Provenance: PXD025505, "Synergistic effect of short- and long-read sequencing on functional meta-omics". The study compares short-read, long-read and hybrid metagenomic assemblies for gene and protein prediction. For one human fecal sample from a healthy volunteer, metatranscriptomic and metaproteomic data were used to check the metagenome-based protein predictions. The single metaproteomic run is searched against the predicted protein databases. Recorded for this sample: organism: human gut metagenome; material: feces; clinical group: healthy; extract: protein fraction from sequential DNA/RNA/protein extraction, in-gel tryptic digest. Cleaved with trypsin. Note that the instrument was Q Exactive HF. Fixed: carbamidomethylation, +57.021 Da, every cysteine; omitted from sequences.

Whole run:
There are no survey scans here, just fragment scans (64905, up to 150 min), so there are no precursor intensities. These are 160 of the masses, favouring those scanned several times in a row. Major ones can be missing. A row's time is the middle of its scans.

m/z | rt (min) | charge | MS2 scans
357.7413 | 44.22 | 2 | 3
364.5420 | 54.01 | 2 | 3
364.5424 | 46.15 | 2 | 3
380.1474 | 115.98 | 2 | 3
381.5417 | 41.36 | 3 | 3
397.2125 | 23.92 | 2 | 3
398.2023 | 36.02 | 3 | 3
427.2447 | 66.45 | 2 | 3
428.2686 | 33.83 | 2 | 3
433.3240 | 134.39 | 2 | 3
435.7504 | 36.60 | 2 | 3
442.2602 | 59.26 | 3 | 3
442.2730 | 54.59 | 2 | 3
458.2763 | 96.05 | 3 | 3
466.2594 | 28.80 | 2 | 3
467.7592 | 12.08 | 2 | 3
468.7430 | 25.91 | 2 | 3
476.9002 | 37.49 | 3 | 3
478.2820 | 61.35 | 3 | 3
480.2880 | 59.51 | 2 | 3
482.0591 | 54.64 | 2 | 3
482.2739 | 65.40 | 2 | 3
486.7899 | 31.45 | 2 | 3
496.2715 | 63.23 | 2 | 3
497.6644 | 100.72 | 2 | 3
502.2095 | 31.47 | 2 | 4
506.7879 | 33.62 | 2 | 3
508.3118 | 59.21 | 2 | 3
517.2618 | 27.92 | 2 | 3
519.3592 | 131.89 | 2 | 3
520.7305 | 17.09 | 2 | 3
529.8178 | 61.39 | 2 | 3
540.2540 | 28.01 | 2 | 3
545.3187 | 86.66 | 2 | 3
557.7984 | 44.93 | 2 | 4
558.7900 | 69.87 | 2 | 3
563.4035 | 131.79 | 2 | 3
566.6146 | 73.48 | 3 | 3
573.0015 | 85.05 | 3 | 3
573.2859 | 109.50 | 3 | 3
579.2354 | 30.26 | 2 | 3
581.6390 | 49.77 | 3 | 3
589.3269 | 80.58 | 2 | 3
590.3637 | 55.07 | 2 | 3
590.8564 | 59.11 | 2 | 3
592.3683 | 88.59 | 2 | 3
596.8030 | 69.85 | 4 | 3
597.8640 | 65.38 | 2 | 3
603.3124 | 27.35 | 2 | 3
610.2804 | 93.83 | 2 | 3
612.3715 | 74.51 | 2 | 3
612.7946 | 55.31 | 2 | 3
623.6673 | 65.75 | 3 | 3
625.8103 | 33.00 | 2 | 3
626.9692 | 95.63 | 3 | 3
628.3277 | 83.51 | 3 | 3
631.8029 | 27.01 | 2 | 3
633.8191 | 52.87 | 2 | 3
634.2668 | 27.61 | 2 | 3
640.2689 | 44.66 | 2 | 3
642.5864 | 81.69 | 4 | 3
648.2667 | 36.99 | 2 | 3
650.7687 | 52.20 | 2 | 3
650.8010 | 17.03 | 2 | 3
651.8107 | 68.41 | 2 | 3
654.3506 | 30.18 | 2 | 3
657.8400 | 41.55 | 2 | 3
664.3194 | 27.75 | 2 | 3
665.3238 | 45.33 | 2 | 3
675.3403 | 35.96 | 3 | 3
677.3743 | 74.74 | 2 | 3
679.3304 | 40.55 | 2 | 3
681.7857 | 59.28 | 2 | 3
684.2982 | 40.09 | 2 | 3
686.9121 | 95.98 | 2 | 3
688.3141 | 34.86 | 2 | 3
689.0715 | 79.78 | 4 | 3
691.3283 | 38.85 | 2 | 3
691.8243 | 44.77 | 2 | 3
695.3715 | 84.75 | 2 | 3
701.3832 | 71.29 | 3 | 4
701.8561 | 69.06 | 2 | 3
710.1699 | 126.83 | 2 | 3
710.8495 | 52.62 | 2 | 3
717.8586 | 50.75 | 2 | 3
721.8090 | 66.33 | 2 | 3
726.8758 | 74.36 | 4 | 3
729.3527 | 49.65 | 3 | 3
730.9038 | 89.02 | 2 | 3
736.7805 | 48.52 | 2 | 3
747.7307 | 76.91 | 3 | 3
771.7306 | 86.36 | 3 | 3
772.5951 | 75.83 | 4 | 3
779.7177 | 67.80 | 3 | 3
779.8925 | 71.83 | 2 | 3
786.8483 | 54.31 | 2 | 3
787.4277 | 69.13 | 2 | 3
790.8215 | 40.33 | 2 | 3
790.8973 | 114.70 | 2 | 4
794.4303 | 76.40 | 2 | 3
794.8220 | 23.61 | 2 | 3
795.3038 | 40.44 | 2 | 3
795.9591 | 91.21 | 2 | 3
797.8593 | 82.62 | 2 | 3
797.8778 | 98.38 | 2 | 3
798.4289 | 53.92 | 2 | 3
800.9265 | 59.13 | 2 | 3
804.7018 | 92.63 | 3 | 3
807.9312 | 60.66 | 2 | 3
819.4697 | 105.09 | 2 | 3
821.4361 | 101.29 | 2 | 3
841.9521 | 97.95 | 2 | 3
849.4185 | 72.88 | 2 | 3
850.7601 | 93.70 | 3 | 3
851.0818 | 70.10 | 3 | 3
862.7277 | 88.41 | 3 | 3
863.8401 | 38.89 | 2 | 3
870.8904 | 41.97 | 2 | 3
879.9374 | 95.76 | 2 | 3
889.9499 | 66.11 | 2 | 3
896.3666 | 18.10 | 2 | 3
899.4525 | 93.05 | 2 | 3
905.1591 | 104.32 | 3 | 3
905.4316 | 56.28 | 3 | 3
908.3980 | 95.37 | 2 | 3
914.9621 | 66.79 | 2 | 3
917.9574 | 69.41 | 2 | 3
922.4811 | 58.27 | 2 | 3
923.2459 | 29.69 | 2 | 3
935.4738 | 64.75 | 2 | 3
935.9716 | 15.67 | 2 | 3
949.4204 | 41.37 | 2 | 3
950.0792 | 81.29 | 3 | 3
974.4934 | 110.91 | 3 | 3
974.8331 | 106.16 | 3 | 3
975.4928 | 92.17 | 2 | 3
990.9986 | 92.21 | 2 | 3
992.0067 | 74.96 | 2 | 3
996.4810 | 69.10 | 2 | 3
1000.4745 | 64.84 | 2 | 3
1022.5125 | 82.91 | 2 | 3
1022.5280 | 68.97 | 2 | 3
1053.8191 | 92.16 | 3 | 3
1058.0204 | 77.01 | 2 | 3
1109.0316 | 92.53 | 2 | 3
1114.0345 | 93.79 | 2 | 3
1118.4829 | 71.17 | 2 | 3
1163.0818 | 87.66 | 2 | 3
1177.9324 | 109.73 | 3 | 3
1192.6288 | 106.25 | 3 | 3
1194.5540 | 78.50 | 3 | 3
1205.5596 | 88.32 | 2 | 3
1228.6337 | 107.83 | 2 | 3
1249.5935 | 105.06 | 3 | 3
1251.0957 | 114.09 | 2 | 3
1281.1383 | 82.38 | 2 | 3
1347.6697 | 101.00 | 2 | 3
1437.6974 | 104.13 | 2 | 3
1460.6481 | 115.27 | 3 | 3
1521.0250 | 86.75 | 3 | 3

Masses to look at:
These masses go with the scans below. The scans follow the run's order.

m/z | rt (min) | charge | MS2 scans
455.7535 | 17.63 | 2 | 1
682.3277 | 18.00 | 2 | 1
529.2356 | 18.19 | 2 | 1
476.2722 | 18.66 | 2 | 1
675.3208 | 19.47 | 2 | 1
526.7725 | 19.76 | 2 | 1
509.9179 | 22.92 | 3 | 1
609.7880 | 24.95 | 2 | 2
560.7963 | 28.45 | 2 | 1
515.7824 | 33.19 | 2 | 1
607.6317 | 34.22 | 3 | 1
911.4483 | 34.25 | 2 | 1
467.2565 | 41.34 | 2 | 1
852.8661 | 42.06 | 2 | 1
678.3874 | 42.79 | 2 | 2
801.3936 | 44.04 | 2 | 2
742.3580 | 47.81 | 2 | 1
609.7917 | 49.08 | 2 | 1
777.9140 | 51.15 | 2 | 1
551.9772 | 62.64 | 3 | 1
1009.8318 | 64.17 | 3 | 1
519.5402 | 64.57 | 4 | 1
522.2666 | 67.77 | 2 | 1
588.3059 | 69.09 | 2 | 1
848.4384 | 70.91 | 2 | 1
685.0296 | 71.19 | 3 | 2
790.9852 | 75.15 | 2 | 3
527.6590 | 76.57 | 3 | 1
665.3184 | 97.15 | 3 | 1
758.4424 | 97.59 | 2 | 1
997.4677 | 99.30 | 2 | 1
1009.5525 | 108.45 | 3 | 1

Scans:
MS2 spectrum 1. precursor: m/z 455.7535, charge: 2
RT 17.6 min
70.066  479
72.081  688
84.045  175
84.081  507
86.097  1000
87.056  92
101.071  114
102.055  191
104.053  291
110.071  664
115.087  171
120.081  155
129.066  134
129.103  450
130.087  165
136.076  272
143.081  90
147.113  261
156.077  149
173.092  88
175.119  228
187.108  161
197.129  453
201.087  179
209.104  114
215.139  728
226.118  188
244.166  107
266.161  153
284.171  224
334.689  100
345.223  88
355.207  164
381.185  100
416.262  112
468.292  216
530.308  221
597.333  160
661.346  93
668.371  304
Identified fragments: 147.113 -> y1; 284.171 -> y2; 355.207 -> y3; 468.292 -> y4; 597.333 -> y5; 668.371 -> y6; 334.689 -> y6^2; 129.103 -> y1-H2O; 130.087 -> y1-NH3; 266.161 -> y2-H2O; 102.055 -> a1; 215.139 -> a2; 173.092 -> internal-AE-CO; 201.087 -> internal-AE; 209.104 -> internal-AH; 84.045 -> E-H2O immonium; 84.081 -> K-NH3 immonium; 86.097 -> L/I immonium; 110.071 -> H immonium
Rank 1: EIAEIAHK
ID confidence: high

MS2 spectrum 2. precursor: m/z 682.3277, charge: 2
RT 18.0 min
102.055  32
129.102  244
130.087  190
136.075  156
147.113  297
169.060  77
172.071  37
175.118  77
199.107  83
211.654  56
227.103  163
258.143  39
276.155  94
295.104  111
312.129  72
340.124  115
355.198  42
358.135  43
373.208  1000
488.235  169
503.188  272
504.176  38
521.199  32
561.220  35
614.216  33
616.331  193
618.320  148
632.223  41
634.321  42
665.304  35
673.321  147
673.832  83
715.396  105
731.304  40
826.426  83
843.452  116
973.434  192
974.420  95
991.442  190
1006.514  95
Identified fragments: none made
Rank 1: unassigned

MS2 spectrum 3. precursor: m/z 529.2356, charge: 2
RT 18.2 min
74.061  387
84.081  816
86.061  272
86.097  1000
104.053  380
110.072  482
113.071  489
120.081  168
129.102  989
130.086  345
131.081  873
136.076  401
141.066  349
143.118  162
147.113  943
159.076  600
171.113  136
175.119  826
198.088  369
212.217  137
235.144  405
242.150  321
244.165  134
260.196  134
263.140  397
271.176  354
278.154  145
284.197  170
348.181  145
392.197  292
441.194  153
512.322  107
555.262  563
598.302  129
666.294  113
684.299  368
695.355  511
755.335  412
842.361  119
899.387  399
Identified fragments: 147.113 -> y1; 278.154 -> y2; 392.197 -> y3; 555.262 -> y4; 684.299 -> y5; 755.335 -> y6; 842.361 -> y7; 899.387 -> y8; 159.076 -> b2; 129.102 -> y1-H2O; 130.086 -> y1-NH3; 666.294 -> y5-H2O; 441.194 -> y8-H2O^2; 141.066 -> b2-H2O; 198.088 -> b3-H2O; 131.081 -> a2; 74.061 -> T immonium; 84.081 -> K-NH3 immonium; 104.053 -> M immonium; 136.076 -> Y immonium
Rank 1: GTGSAEYNMK
ID confidence: high

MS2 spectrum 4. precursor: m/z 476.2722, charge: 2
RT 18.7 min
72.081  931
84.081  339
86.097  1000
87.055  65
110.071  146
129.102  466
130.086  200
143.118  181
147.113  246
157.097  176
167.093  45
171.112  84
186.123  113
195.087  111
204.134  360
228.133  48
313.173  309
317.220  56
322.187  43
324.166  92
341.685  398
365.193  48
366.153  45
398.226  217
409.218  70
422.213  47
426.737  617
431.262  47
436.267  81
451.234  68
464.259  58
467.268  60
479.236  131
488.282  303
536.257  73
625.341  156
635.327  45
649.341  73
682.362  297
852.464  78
Identified fragments: 147.113 -> y1; 204.134 -> y2; 317.220 -> y3; 431.262 -> y4; 488.282 -> y5; 625.341 -> y6; 313.173 -> y6^2; 682.362 -> y7; 341.685 -> y7^2; 398.226 -> y8^2; 852.464 -> y9; 426.737 -> y9^2; 157.097 -> b2; 464.259 -> b5; 635.327 -> b7; 130.086 -> y1-NH3; 186.123 -> y2-H2O; 129.102 -> a2; 436.267 -> a5; 467.268 -> precursor-H2O^2; 143.118 -> internal-GL-CO; 167.093 -> internal-GH-CO; 171.112 -> internal-GL; 195.087 -> internal-GH; 228.133 -> internal-NL; 365.193 -> internal-GLGH; 366.153 -> internal-GHGN; 422.213 -> internal-HGNL; 72.081 -> V immonium; 84.081 -> K-NH3 immonium; 86.097 -> L/I immonium; 87.055 -> N immonium; 110.071 -> H immonium
Rank 1: VGLGHGNLGK
ID confidence: high

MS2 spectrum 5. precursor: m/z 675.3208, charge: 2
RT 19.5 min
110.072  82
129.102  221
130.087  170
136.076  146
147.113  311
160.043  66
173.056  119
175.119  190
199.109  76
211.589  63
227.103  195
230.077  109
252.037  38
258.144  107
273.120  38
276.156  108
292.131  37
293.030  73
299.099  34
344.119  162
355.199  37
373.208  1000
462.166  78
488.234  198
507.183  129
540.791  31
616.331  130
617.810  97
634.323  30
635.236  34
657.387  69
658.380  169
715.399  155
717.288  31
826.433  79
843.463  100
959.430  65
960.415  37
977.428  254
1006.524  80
Identified fragments: 147.113 -> y1; 276.156 -> y2; 373.208 -> y3; 488.234 -> y4; 616.331 -> y5; 715.399 -> y6; 843.463 -> y7; 1006.524 -> y8; 617.810 -> y11^2; 173.056 -> b2; 230.077 -> b3; 344.119 -> b4; 507.183 -> b5; 635.236 -> b6; 977.428 -> b9; 129.102 -> y1-H2O; 130.087 -> y1-NH3; 258.144 -> y2-H2O; 355.199 -> y3-H2O; 826.433 -> y7-NH3; 717.288 -> b7-NH3; 959.430 -> b9-H2O; 960.415 -> b9-NH3; 199.109 -> internal-PE-CO; 227.103 -> internal-PE; 292.131 -> internal-YQ; 136.076 -> Y immonium
Rank 1: DGGNYQVKDPEK
ID confidence: high

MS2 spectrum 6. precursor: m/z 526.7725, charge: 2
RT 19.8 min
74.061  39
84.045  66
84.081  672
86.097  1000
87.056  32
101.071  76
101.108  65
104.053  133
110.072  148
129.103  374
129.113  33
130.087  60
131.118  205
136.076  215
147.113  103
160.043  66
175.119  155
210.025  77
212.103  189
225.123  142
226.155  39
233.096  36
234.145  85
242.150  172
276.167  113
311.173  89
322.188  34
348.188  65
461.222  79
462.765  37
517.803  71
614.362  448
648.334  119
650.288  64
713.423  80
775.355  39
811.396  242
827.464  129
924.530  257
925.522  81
Identified fragments: 147.113 -> y1; 234.145 -> y2; 348.188 -> y3; 648.334 -> y7; 811.396 -> y8; 242.150 -> b2; 129.103 -> y1-H2O; 130.087 -> y1-NH3; 461.222 -> y9-H2O^2; 225.123 -> b2-NH3; 84.045 -> Q-NH3 immonium; 84.081 -> K-NH3 immonium; 86.097 -> L/I immonium; 87.056 -> N immonium; 101.071 -> Q immonium; 101.108 -> K immonium; 136.076 -> Y immonium
Rank 1: IQYGGSVNSK
ID confidence: high

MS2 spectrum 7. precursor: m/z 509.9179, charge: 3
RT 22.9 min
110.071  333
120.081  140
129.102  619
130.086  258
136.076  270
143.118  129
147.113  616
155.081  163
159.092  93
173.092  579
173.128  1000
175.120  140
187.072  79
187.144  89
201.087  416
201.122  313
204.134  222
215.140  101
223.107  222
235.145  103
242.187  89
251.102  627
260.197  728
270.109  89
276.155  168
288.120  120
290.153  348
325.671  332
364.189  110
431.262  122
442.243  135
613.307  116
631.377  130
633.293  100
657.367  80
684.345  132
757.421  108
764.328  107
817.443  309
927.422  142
Identified fragments: 147.113 -> y1; 204.134 -> y2; 613.307 -> y7; 684.345 -> y8; 927.422 -> y10; 201.122 -> b2; 129.102 -> y1-H2O; 130.086 -> y1-NH3; 173.092 -> y4-NH3^2; 173.128 -> a2; 270.109 -> internal-AES-H2O; 288.120 -> internal-AES; 110.071 -> H immonium
Rank 1: TVAESINEAGGHASGK
ID confidence: fairly high

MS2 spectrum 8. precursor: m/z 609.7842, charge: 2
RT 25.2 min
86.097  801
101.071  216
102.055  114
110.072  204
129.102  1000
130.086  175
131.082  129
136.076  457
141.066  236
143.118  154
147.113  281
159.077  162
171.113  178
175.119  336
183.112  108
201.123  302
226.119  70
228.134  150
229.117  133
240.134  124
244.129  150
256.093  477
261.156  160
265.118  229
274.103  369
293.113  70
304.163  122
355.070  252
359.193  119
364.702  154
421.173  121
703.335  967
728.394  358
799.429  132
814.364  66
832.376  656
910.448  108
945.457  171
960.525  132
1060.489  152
Identified fragments: 175.119 -> y1; 304.163 -> y2; 703.335 -> y6; 832.376 -> y7; 945.457 -> y8; 1060.489 -> y9; 159.077 -> b2; 274.103 -> b3; 814.364 -> y7-H2O; 141.066 -> b2-H2O; 256.093 -> b3-H2O; 131.082 -> a2; 201.123 -> internal-DL-CO; 229.117 -> internal-DL; 86.097 -> L/I immonium; 102.055 -> E immonium
Rank 1: GTDLEGNEVER
ID confidence: high

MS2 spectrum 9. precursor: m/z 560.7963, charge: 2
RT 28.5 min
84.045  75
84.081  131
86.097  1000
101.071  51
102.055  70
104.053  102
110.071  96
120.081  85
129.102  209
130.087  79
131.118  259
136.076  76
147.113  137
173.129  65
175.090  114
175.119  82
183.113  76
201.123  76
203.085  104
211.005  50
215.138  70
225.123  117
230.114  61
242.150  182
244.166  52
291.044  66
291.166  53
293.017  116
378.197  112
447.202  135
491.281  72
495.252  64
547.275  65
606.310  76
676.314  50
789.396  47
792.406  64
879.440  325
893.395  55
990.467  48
Identified fragments: 147.113 -> y1; 291.166 -> y3; 378.197 -> y4; 491.281 -> y5; 606.310 -> y6; 792.406 -> y8; 879.440 -> y9; 242.150 -> b2; 129.102 -> y1-H2O; 130.087 -> y1-NH3; 990.467 -> y10-NH3; 495.252 -> y10-H2O^2; 225.123 -> b2-NH3; 173.129 -> internal-LS-CO; 183.113 -> internal-LS-H2O; 201.123 -> internal-LS; 84.045 -> Q-NH3 immonium; 84.081 -> K-NH3 immonium; 86.097 -> L/I immonium; 101.071 -> Q immonium
Rank 1: LQSSVDLSGSK
ID confidence: high

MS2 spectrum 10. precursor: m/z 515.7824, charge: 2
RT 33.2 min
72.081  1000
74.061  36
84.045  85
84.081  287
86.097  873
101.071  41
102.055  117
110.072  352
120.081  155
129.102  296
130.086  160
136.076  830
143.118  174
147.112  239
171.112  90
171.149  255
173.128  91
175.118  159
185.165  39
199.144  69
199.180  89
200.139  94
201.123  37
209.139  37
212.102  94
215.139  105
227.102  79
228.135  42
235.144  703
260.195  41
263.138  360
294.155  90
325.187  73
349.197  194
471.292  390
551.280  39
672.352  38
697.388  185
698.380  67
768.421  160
Identified fragments: 147.112 -> y1; 260.195 -> y2; 471.292 -> y4; 697.388 -> y6; 349.197 -> y6^2; 768.421 -> y7; 263.138 -> b2; 129.102 -> y1-H2O; 130.086 -> y1-NH3; 235.144 -> a2; 143.118 -> internal-VA-CO; 171.112 -> internal-VA; 200.139 -> internal-NI-CO; 212.102 -> internal-PN; 227.102 -> internal-PE; 228.135 -> internal-NI; 325.187 -> internal-PNI; 551.280 -> internal-PEPNI; 72.081 -> V immonium; 84.045 -> E-H2O immonium; 84.081 -> K-NH3 immonium; 86.097 -> L/I immonium; 102.055 -> E immonium; 136.076 -> Y immonium
Rank 1: YVAPEPNIK
ID confidence: high

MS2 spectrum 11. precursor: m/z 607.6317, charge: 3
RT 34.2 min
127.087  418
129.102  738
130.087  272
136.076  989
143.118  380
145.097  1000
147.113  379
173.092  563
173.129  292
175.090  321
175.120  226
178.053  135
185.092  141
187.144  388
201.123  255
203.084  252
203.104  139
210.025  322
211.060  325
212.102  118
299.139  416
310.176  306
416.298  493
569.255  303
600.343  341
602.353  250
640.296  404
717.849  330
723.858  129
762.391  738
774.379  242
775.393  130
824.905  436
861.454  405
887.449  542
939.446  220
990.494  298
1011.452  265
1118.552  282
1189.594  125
Identified fragments: 147.113 -> y1; 416.298 -> y3; 602.353 -> y5; 762.391 -> y6; 861.454 -> y7; 990.494 -> y8; 1118.552 -> y9; 1189.594 -> y10; 723.858 -> y12^2; 774.379 -> y13^2; 824.905 -> y14^2; 173.092 -> b2; 129.102 -> y1-H2O; 130.087 -> y1-NH3; 145.097 -> a2
Rank 1: TATTEQAQEVCGEIRK
ID confidence: high

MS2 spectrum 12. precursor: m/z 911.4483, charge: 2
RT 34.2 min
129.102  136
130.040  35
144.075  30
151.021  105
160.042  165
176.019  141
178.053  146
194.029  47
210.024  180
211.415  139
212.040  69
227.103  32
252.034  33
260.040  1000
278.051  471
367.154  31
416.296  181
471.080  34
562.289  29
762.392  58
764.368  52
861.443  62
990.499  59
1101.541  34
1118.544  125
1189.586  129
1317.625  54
Identified fragments: 416.296 -> y3; 762.392 -> y6; 861.443 -> y7; 990.499 -> y8; 1118.544 -> y9; 1189.586 -> y10; 1317.625 -> y11; 129.102 -> y1-H2O; 1101.541 -> y9-NH3
Rank 1: TATTEQAQEVCGEIRK at M+1
ID confidence: fairly high

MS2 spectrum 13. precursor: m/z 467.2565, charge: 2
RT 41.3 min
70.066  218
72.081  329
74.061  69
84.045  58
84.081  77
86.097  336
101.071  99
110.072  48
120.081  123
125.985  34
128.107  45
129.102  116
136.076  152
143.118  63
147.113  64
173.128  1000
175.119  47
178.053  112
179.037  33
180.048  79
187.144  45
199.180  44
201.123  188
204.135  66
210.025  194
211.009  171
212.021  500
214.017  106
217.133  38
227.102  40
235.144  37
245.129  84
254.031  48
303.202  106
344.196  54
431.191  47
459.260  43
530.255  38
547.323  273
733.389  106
Identified fragments: 147.113 -> y1; 204.135 -> y2; 303.202 -> y3; 547.323 -> y5; 733.389 -> y7; 201.123 -> b2; 129.102 -> y1-H2O; 74.061 -> a1; 173.128 -> a2; 217.133 -> internal-PF-CO; 245.129 -> internal-PF; 344.196 -> internal-PFV; 431.191 -> internal-ADPF; 70.066 -> P immonium; 72.081 -> V immonium; 84.081 -> K-NH3 immonium; 120.081 -> F immonium
Rank 1: TVADPFVGK
ID confidence: high

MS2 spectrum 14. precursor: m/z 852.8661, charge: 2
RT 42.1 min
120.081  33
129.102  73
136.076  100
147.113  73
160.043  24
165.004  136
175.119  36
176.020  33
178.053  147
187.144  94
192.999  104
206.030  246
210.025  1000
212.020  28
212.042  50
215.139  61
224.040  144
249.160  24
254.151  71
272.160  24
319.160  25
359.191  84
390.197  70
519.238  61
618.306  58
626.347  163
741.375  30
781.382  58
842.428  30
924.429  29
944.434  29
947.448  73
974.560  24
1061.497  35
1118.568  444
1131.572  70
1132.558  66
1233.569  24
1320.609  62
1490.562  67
Identified fragments: 147.113 -> y1; 319.160 -> y3; 390.197 -> y4; 519.238 -> y5; 618.306 -> y6; 781.382 -> y7; 944.434 -> y8; 215.139 -> b2; 272.160 -> b3; 129.102 -> y1-H2O; 254.151 -> b3-H2O; 187.144 -> a2; 136.076 -> Y immonium
Rank 1: LTGGDDSDYYVEAGDK
ID confidence: high

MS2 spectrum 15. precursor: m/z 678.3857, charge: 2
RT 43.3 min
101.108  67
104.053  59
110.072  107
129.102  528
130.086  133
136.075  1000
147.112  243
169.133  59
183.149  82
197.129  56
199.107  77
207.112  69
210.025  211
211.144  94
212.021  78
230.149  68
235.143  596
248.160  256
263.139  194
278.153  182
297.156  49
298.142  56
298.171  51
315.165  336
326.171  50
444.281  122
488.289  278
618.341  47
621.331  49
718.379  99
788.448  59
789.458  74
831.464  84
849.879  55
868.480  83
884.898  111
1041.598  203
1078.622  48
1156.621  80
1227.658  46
Identified fragments: 147.112 -> y1; 278.153 -> y2; 488.289 -> y4; 718.379 -> y6; 831.464 -> y7; 1041.598 -> y9; 1156.621 -> y10; 1227.658 -> y11; 315.165 -> b3; 868.480 -> b8; 129.102 -> y1-H2O; 130.086 -> y1-NH3; 297.156 -> b3-H2O; 298.142 -> b3-NH3; 101.108 -> a1; 326.171 -> internal-DPI; 104.053 -> M immonium
Rank 1: KADPIITEPIMK
ID confidence: high

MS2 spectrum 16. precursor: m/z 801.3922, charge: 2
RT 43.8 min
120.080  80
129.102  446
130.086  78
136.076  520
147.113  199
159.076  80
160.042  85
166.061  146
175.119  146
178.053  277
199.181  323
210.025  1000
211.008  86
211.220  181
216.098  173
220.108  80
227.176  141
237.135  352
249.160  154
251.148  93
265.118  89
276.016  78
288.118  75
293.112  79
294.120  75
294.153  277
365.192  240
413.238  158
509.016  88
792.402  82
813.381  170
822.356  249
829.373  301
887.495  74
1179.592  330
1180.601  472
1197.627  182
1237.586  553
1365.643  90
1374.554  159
Identified fragments: 147.113 -> y1; 813.381 -> y6; 1237.586 -> y10; 1365.643 -> y12; 237.135 -> b2; 294.153 -> b3; 365.192 -> b4; 129.102 -> y1-H2O; 130.086 -> y1-NH3; 136.076 -> Y immonium
Rank 1: VHGAPPTEPWYYGK
ID confidence: fairly high

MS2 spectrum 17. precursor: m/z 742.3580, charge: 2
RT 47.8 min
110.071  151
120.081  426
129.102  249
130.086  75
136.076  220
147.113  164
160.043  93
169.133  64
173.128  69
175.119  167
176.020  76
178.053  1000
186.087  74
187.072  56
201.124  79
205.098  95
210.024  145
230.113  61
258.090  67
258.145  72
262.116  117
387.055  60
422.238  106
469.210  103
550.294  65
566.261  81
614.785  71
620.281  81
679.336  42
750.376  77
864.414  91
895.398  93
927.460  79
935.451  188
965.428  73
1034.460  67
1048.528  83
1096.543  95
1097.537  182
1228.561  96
Identified fragments: 147.113 -> y1; 422.238 -> y3; 550.294 -> y4; 679.336 -> y5; 750.376 -> y6; 864.414 -> y7; 935.451 -> y8; 1048.528 -> y9; 205.098 -> b2; 262.116 -> b3; 129.102 -> y1-H2O; 130.086 -> y1-NH3; 258.145 -> y2-NH3; 120.081 -> F immonium
Rank 1: FGGSSLANAEQFQK
ID confidence: fairly high

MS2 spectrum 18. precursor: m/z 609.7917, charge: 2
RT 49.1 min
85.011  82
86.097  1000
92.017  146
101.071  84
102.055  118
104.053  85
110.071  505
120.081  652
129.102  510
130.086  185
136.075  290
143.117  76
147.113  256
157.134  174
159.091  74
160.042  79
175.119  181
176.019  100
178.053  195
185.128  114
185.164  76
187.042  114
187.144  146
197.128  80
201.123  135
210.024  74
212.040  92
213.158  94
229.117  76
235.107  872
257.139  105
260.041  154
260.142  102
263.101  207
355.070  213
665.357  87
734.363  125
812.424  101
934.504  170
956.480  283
Identified fragments: 147.113 -> y1; 665.357 -> y5; 812.424 -> y6; 956.480 -> y8; 263.101 -> b2; 129.102 -> y1-H2O; 130.086 -> y1-NH3; 235.107 -> a2; 102.055 -> E immonium; 120.081 -> F immonium
Rank 1: DFGSFENFKK
ID confidence: fairly high

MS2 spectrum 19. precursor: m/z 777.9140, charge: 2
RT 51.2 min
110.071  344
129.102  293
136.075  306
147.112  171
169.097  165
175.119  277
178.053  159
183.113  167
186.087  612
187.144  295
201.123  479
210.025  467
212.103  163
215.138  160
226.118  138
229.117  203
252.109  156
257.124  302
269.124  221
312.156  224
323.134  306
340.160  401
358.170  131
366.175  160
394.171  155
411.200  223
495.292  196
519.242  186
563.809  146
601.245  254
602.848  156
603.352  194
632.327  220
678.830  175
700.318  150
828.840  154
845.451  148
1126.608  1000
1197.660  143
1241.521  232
Identified fragments: 147.112 -> y1; 519.242 -> y4; 632.327 -> y5; 1126.608 -> y10; 563.809 -> y10^2; 1197.660 -> y11; 186.087 -> b2; 257.124 -> b3; 358.170 -> b4; 129.102 -> y1-H2O; 340.160 -> b4-H2O; 411.200 -> b5-H2O; 495.292 -> internal-PAINV
Rank 1: ANATAPAINVIENEK
ID confidence: high

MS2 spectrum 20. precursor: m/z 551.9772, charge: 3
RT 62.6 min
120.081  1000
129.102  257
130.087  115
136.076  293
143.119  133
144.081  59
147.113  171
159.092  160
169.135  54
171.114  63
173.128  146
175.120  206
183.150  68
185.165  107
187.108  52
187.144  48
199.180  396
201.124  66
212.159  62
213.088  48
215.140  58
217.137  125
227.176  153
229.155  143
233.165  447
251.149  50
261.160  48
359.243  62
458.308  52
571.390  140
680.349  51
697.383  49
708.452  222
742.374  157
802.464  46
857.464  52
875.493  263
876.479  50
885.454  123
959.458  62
Identified fragments: 175.120 -> y1; 359.243 -> y3; 458.308 -> y4; 571.390 -> y5; 708.452 -> y6; 697.383 -> y13^2; 261.160 -> b2; 233.165 -> a2; 120.081 -> F immonium
Rank 1: FITNGDANLHLVLAR
ID confidence: fairly high

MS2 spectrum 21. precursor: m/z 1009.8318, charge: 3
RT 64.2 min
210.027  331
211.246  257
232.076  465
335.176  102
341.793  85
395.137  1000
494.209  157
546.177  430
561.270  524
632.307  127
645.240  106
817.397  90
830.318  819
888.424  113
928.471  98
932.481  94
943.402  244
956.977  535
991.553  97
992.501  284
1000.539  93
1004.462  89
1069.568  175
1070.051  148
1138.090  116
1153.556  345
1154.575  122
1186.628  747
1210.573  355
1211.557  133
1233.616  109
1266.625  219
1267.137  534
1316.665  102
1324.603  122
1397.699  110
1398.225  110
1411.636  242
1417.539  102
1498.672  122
Identified fragments: 335.176 -> y3; 561.270 -> y5; 632.307 -> y6; 817.397 -> y8; 888.424 -> y9; 1069.568 -> y21^2; 1138.090 -> y22^2; 1186.628 -> y23^2; 1266.625 -> y24^2; 1397.699 -> y26^2; 232.076 -> b2; 395.137 -> b3; 494.209 -> b4; 1267.137 -> y24^2 M+1
Rank 1: CAYVCPHAVIRPVALTAEEAANAPEGMK at M+2
ID confidence: fairly high

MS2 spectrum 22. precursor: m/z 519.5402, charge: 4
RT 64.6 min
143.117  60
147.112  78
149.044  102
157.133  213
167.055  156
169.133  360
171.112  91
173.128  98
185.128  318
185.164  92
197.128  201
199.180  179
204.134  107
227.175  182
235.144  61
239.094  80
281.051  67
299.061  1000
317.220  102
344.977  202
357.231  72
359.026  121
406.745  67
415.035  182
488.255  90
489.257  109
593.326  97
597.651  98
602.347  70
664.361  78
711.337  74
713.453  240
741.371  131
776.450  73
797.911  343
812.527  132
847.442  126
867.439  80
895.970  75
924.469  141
Identified fragments: 147.112 -> y1; 204.134 -> y2; 317.220 -> y3; 593.326 -> y5; 741.371 -> y12^2; 797.911 -> y13^2; 847.442 -> y14^2; 895.970 -> y15^2; 597.651 -> y15^3; 185.128 -> b2; 157.133 -> a2
Rank 1: LAVPVINDRPDYKFELGK at M+1
ID confidence: high

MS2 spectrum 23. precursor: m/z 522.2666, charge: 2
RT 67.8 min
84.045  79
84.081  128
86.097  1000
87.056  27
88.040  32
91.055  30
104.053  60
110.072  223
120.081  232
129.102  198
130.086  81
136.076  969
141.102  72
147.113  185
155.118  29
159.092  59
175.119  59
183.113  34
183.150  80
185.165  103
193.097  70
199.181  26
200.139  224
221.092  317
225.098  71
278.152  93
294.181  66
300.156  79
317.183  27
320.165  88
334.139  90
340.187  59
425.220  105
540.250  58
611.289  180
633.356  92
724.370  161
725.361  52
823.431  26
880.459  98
Identified fragments: 147.113 -> y1; 278.152 -> y2; 425.220 -> y3; 540.250 -> y4; 611.289 -> y5; 724.370 -> y6; 823.431 -> y7; 880.459 -> y8; 221.092 -> b2; 320.165 -> b3; 129.102 -> y1-H2O; 130.086 -> y1-NH3; 193.097 -> a2; 300.156 -> internal-IAD; 334.139 -> internal-ADF; 84.081 -> K-NH3 immonium; 86.097 -> L/I immonium; 88.040 -> D immonium; 104.053 -> M immonium; 120.081 -> F immonium; 136.076 -> Y immonium
Rank 1: YGVIADFMK
ID confidence: high

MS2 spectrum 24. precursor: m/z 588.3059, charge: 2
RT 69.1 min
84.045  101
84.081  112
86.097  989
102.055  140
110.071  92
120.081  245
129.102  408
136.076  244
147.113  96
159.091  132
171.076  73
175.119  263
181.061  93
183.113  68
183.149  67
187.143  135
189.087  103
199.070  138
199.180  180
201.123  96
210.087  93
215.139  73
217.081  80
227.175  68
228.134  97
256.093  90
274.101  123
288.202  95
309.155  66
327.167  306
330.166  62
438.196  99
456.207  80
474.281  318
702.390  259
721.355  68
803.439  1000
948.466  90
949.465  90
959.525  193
Identified fragments: 175.119 -> y1; 288.202 -> y2; 474.281 -> y3; 702.390 -> y5; 803.439 -> y6; 959.525 -> y8; 217.081 -> b2; 274.101 -> b3; 199.070 -> b2-H2O; 256.093 -> b3-H2O; 456.207 -> b5-H2O; 102.055 -> a1; 189.087 -> a2; 183.113 -> internal-VT-H2O; 187.143 -> internal-TL-CO; 201.123 -> internal-VT; 215.139 -> internal-TL; 330.166 -> internal-TLD; 84.045 -> E-H2O immonium; 86.097 -> L/I immonium; 159.091 -> W immonium
Rank 1: ESGVTLDWIR
ID confidence: high

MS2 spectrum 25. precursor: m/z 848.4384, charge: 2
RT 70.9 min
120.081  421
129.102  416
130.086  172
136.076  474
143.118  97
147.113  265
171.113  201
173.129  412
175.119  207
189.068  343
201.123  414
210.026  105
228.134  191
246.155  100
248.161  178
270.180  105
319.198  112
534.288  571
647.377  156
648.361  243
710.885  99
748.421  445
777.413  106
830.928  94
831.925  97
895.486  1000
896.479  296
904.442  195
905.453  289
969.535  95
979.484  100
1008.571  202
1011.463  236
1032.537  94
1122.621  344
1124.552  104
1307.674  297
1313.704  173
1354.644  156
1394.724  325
Identified fragments: 147.113 -> y1; 248.161 -> y2; 319.198 -> y3; 534.288 -> y5; 647.377 -> y6; 748.421 -> y7; 895.486 -> y8; 1008.571 -> y9; 1122.621 -> y10; 1394.724 -> y13; 189.068 -> b2; 129.102 -> y1-H2O; 130.086 -> y1-NH3; 143.118 -> internal-GI-CO; 171.113 -> internal-GI; 173.129 -> internal-IS-CO; 201.123 -> internal-IS; 228.134 -> internal-NI; 120.081 -> F immonium
Rank 1: MGISGQNIFTISQATK
ID confidence: high

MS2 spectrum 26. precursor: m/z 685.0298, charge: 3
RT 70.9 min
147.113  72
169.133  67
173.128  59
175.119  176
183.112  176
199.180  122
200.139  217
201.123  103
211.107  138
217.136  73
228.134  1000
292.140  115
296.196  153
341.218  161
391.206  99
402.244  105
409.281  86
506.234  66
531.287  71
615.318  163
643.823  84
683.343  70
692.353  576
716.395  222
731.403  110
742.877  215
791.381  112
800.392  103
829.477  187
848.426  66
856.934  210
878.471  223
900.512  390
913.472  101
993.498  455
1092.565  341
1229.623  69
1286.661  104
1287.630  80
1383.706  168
Identified fragments: 175.119 -> y1; 402.244 -> y3; 531.287 -> y4; 731.403 -> y6; 878.471 -> y7; 993.498 -> y8; 1092.565 -> y9; 1229.623 -> y10; 615.318 -> y10^2; 1286.661 -> y11; 643.823 -> y11^2; 1383.706 -> y12; 692.353 -> y12^2; 742.877 -> y13^2; 800.392 -> y14^2; 856.934 -> y15^2; 913.472 -> y16^2; 228.134 -> b2; 341.218 -> b3; 683.343 -> y12-H2O^2; 791.381 -> y14-H2O^2; 848.426 -> y15-NH3^2; 211.107 -> b2-NH3; 200.139 -> a2; 173.128 -> internal-TV-CO; 183.112 -> internal-TV-H2O; 201.123 -> internal-TV; 292.140 -> internal-PGH; 391.206 -> internal-PGHV; 506.234 -> internal-PGHVD
Rank 1: INIIDTPGHVDFTVEVQR
ID confidence: high

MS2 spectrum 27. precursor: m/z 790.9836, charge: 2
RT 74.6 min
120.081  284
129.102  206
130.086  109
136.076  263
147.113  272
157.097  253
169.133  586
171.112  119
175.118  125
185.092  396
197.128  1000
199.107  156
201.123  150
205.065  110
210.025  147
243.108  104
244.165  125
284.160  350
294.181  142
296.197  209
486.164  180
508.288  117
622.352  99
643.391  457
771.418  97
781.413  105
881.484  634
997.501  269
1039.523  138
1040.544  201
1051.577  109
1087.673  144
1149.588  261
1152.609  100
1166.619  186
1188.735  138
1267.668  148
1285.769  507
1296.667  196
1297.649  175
Identified fragments: 147.113 -> y1; 1087.673 -> y11; 1285.769 -> y13; 643.391 -> y13^2; 197.128 -> b2; 296.197 -> b3; 129.102 -> y1-H2O; 130.086 -> y1-NH3; 169.133 -> a2; 294.181 -> internal-PVP
Rank 1: VPVPTGSTTILVAVVK
ID confidence: low
Close rivals: VPVPTGSTTLLVAVVK - low

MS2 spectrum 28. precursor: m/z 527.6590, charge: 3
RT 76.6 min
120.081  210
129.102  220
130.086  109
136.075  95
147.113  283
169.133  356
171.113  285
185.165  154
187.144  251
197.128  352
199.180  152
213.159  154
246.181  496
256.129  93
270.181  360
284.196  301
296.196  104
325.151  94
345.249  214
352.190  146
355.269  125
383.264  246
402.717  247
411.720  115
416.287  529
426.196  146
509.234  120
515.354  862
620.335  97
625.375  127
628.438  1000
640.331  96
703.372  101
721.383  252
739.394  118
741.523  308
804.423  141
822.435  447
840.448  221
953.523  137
Identified fragments: 147.113 -> y1; 246.181 -> y2; 345.249 -> y3; 416.287 -> y4; 515.354 -> y5; 628.438 -> y6; 741.523 -> y7; 197.128 -> b2; 296.196 -> b3; 739.394 -> b8; 840.448 -> b9; 953.523 -> b10; 129.102 -> y1-H2O; 130.086 -> y1-NH3; 620.335 -> b7-H2O; 721.383 -> b8-H2O; 822.435 -> b9-H2O; 169.133 -> a2; 171.113 -> internal-VA; 185.165 -> internal-LV-CO; 213.159 -> internal-LV; 256.129 -> internal-PTG; 270.181 -> internal-VAV; 284.196 -> internal-LVA; 383.264 -> internal-LVAV
Rank 1: VPVPTGSTTILVAVVK
ID confidence: low
Close rivals: VPVPTGSTTLLVAVVK - low

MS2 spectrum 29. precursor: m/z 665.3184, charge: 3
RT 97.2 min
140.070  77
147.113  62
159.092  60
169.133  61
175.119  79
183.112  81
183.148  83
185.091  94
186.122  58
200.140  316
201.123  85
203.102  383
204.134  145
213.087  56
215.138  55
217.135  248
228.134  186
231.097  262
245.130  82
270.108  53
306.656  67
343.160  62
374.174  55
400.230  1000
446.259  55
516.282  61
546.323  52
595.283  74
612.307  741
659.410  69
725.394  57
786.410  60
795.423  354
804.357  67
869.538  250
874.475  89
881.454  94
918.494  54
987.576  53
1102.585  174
Identified fragments: 175.119 -> y1; 400.230 -> y3; 612.307 -> y5; 306.656 -> y5^2; 725.394 -> y6; 245.130 -> b2; 374.174 -> b3; 804.357 -> b7; 595.283 -> y5-NH3; 217.135 -> a2; 185.091 -> internal-PD-CO; 213.087 -> internal-PD
Rank 1: IMELMDAVDSYIPDPQR at M+1
ID confidence: fairly high

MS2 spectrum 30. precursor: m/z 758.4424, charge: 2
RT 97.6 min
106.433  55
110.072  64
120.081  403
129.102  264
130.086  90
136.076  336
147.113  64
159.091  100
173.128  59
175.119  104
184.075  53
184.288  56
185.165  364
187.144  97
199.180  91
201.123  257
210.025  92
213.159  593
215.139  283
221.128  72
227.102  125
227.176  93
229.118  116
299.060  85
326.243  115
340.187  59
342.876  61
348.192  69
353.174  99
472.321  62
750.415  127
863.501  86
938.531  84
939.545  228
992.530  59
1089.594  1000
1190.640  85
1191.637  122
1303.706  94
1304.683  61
Identified fragments: 175.119 -> y1; 472.321 -> y4; 750.415 -> y6; 863.501 -> y7; 992.530 -> y8; 1089.594 -> y9; 1190.640 -> y10; 1303.706 -> y11; 213.159 -> b2; 326.243 -> b3; 185.165 -> a2; 187.144 -> internal-LT-CO; 199.180 -> internal-LL-CO; 201.123 -> internal-DI-CO; 215.139 -> internal-LT; 227.102 -> internal-PE; 227.176 -> internal-LL; 229.118 -> internal-DI; 340.187 -> internal-PEI; 136.076 -> Y immonium; 1191.637 -> y10 M+1
Rank 1: VLLTPEIYDILAR
ID confidence: high

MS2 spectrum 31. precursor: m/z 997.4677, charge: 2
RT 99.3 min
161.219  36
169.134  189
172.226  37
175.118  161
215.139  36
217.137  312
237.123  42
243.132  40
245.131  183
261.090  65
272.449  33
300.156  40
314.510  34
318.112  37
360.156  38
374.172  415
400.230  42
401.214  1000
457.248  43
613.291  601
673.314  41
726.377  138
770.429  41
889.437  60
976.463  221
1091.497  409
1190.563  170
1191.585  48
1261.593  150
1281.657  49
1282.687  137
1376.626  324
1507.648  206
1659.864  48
Identified fragments: 175.118 -> y1; 401.214 -> y3; 613.291 -> y5; 726.377 -> y6; 889.437 -> y7; 976.463 -> y8; 1091.497 -> y9; 1190.563 -> y10; 1261.593 -> y11; 1376.626 -> y12; 245.131 -> b2; 374.172 -> b3; 217.137 -> a2; 215.139 -> internal-EL-CO; 243.132 -> internal-EL; 261.090 -> internal-ME; 318.112 -> internal-MDA; 360.156 -> internal-LMD
Rank 1: IMELMDAVDSYIPDPQ[+0.9840]R
ID confidence: high

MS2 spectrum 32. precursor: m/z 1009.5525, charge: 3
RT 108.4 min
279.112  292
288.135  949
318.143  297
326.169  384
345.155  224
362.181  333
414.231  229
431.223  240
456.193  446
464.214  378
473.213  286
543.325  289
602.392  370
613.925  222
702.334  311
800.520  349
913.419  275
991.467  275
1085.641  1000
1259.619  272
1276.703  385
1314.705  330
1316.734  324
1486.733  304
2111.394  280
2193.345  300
Identified fragments: 602.392 -> y6; 800.520 -> y8; 1085.641 -> y11; 543.325 -> y11^2; 1276.703 -> y24^2; 288.135 -> b2; 345.155 -> b3; 473.213 -> b4; 456.193 -> b4-NH3; 326.169 -> internal-PID
Rank 1: WTGQPIDVTLKDDTQQLGEVVVTALGLK at M+2
ID confidence: low

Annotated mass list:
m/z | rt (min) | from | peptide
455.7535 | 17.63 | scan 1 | EIAEIAHK
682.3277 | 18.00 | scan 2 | unassigned
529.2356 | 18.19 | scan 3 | GTGSAEYNMK
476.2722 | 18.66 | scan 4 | VGLGHGNLGK
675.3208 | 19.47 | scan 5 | DGGNYQVKDPEK
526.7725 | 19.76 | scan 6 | IQYGGSVNSK
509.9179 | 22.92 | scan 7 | TVAESINEAGGHASGK
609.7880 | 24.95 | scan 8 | GTDLEGNEVER
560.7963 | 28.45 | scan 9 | LQSSVDLSGSK
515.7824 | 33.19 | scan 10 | YVAPEPNIK
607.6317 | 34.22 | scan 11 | TATTEQAQEVCGEIRK
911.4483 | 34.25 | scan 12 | TATTEQAQEVCGEIRK at M+1
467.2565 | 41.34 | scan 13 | TVADPFVGK
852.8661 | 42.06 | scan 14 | LTGGDDSDYYVEAGDK
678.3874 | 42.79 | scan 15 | KADPIITEPIMK
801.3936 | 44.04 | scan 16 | VHGAPPTEPWYYGK
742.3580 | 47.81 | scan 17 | FGGSSLANAEQFQK
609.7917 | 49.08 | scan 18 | DFGSFENFKK
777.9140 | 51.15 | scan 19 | ANATAPAINVIENEK
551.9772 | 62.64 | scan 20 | FITNGDANLHLVLAR
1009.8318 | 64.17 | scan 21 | CAYVCPHAVIRPVALTAEEAANAPEGMK at M+2
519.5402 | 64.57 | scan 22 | LAVPVINDRPDYKFELGK at M+1
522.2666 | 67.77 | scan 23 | YGVIADFMK
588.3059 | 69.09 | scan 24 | ESGVTLDWIR
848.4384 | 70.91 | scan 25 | MGISGQNIFTISQATK
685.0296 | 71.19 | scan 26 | INIIDTPGHVDFTVEVQR
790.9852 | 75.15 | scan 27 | VPVPTGSTTILVAVVK (I or L uncertain)
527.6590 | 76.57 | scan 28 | VPVPTGSTTILVAVVK (I or L uncertain)
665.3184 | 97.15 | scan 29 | IMELMDAVDSYIPDPQR at M+1
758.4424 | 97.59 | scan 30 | VLLTPEIYDILAR
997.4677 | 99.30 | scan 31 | IMELMDAVDSYIPDPQ[+0.9840]R
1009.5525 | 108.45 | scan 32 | WTGQPIDVTLKDDTQQLGEVVVTALGLK at M+2 (uncertain)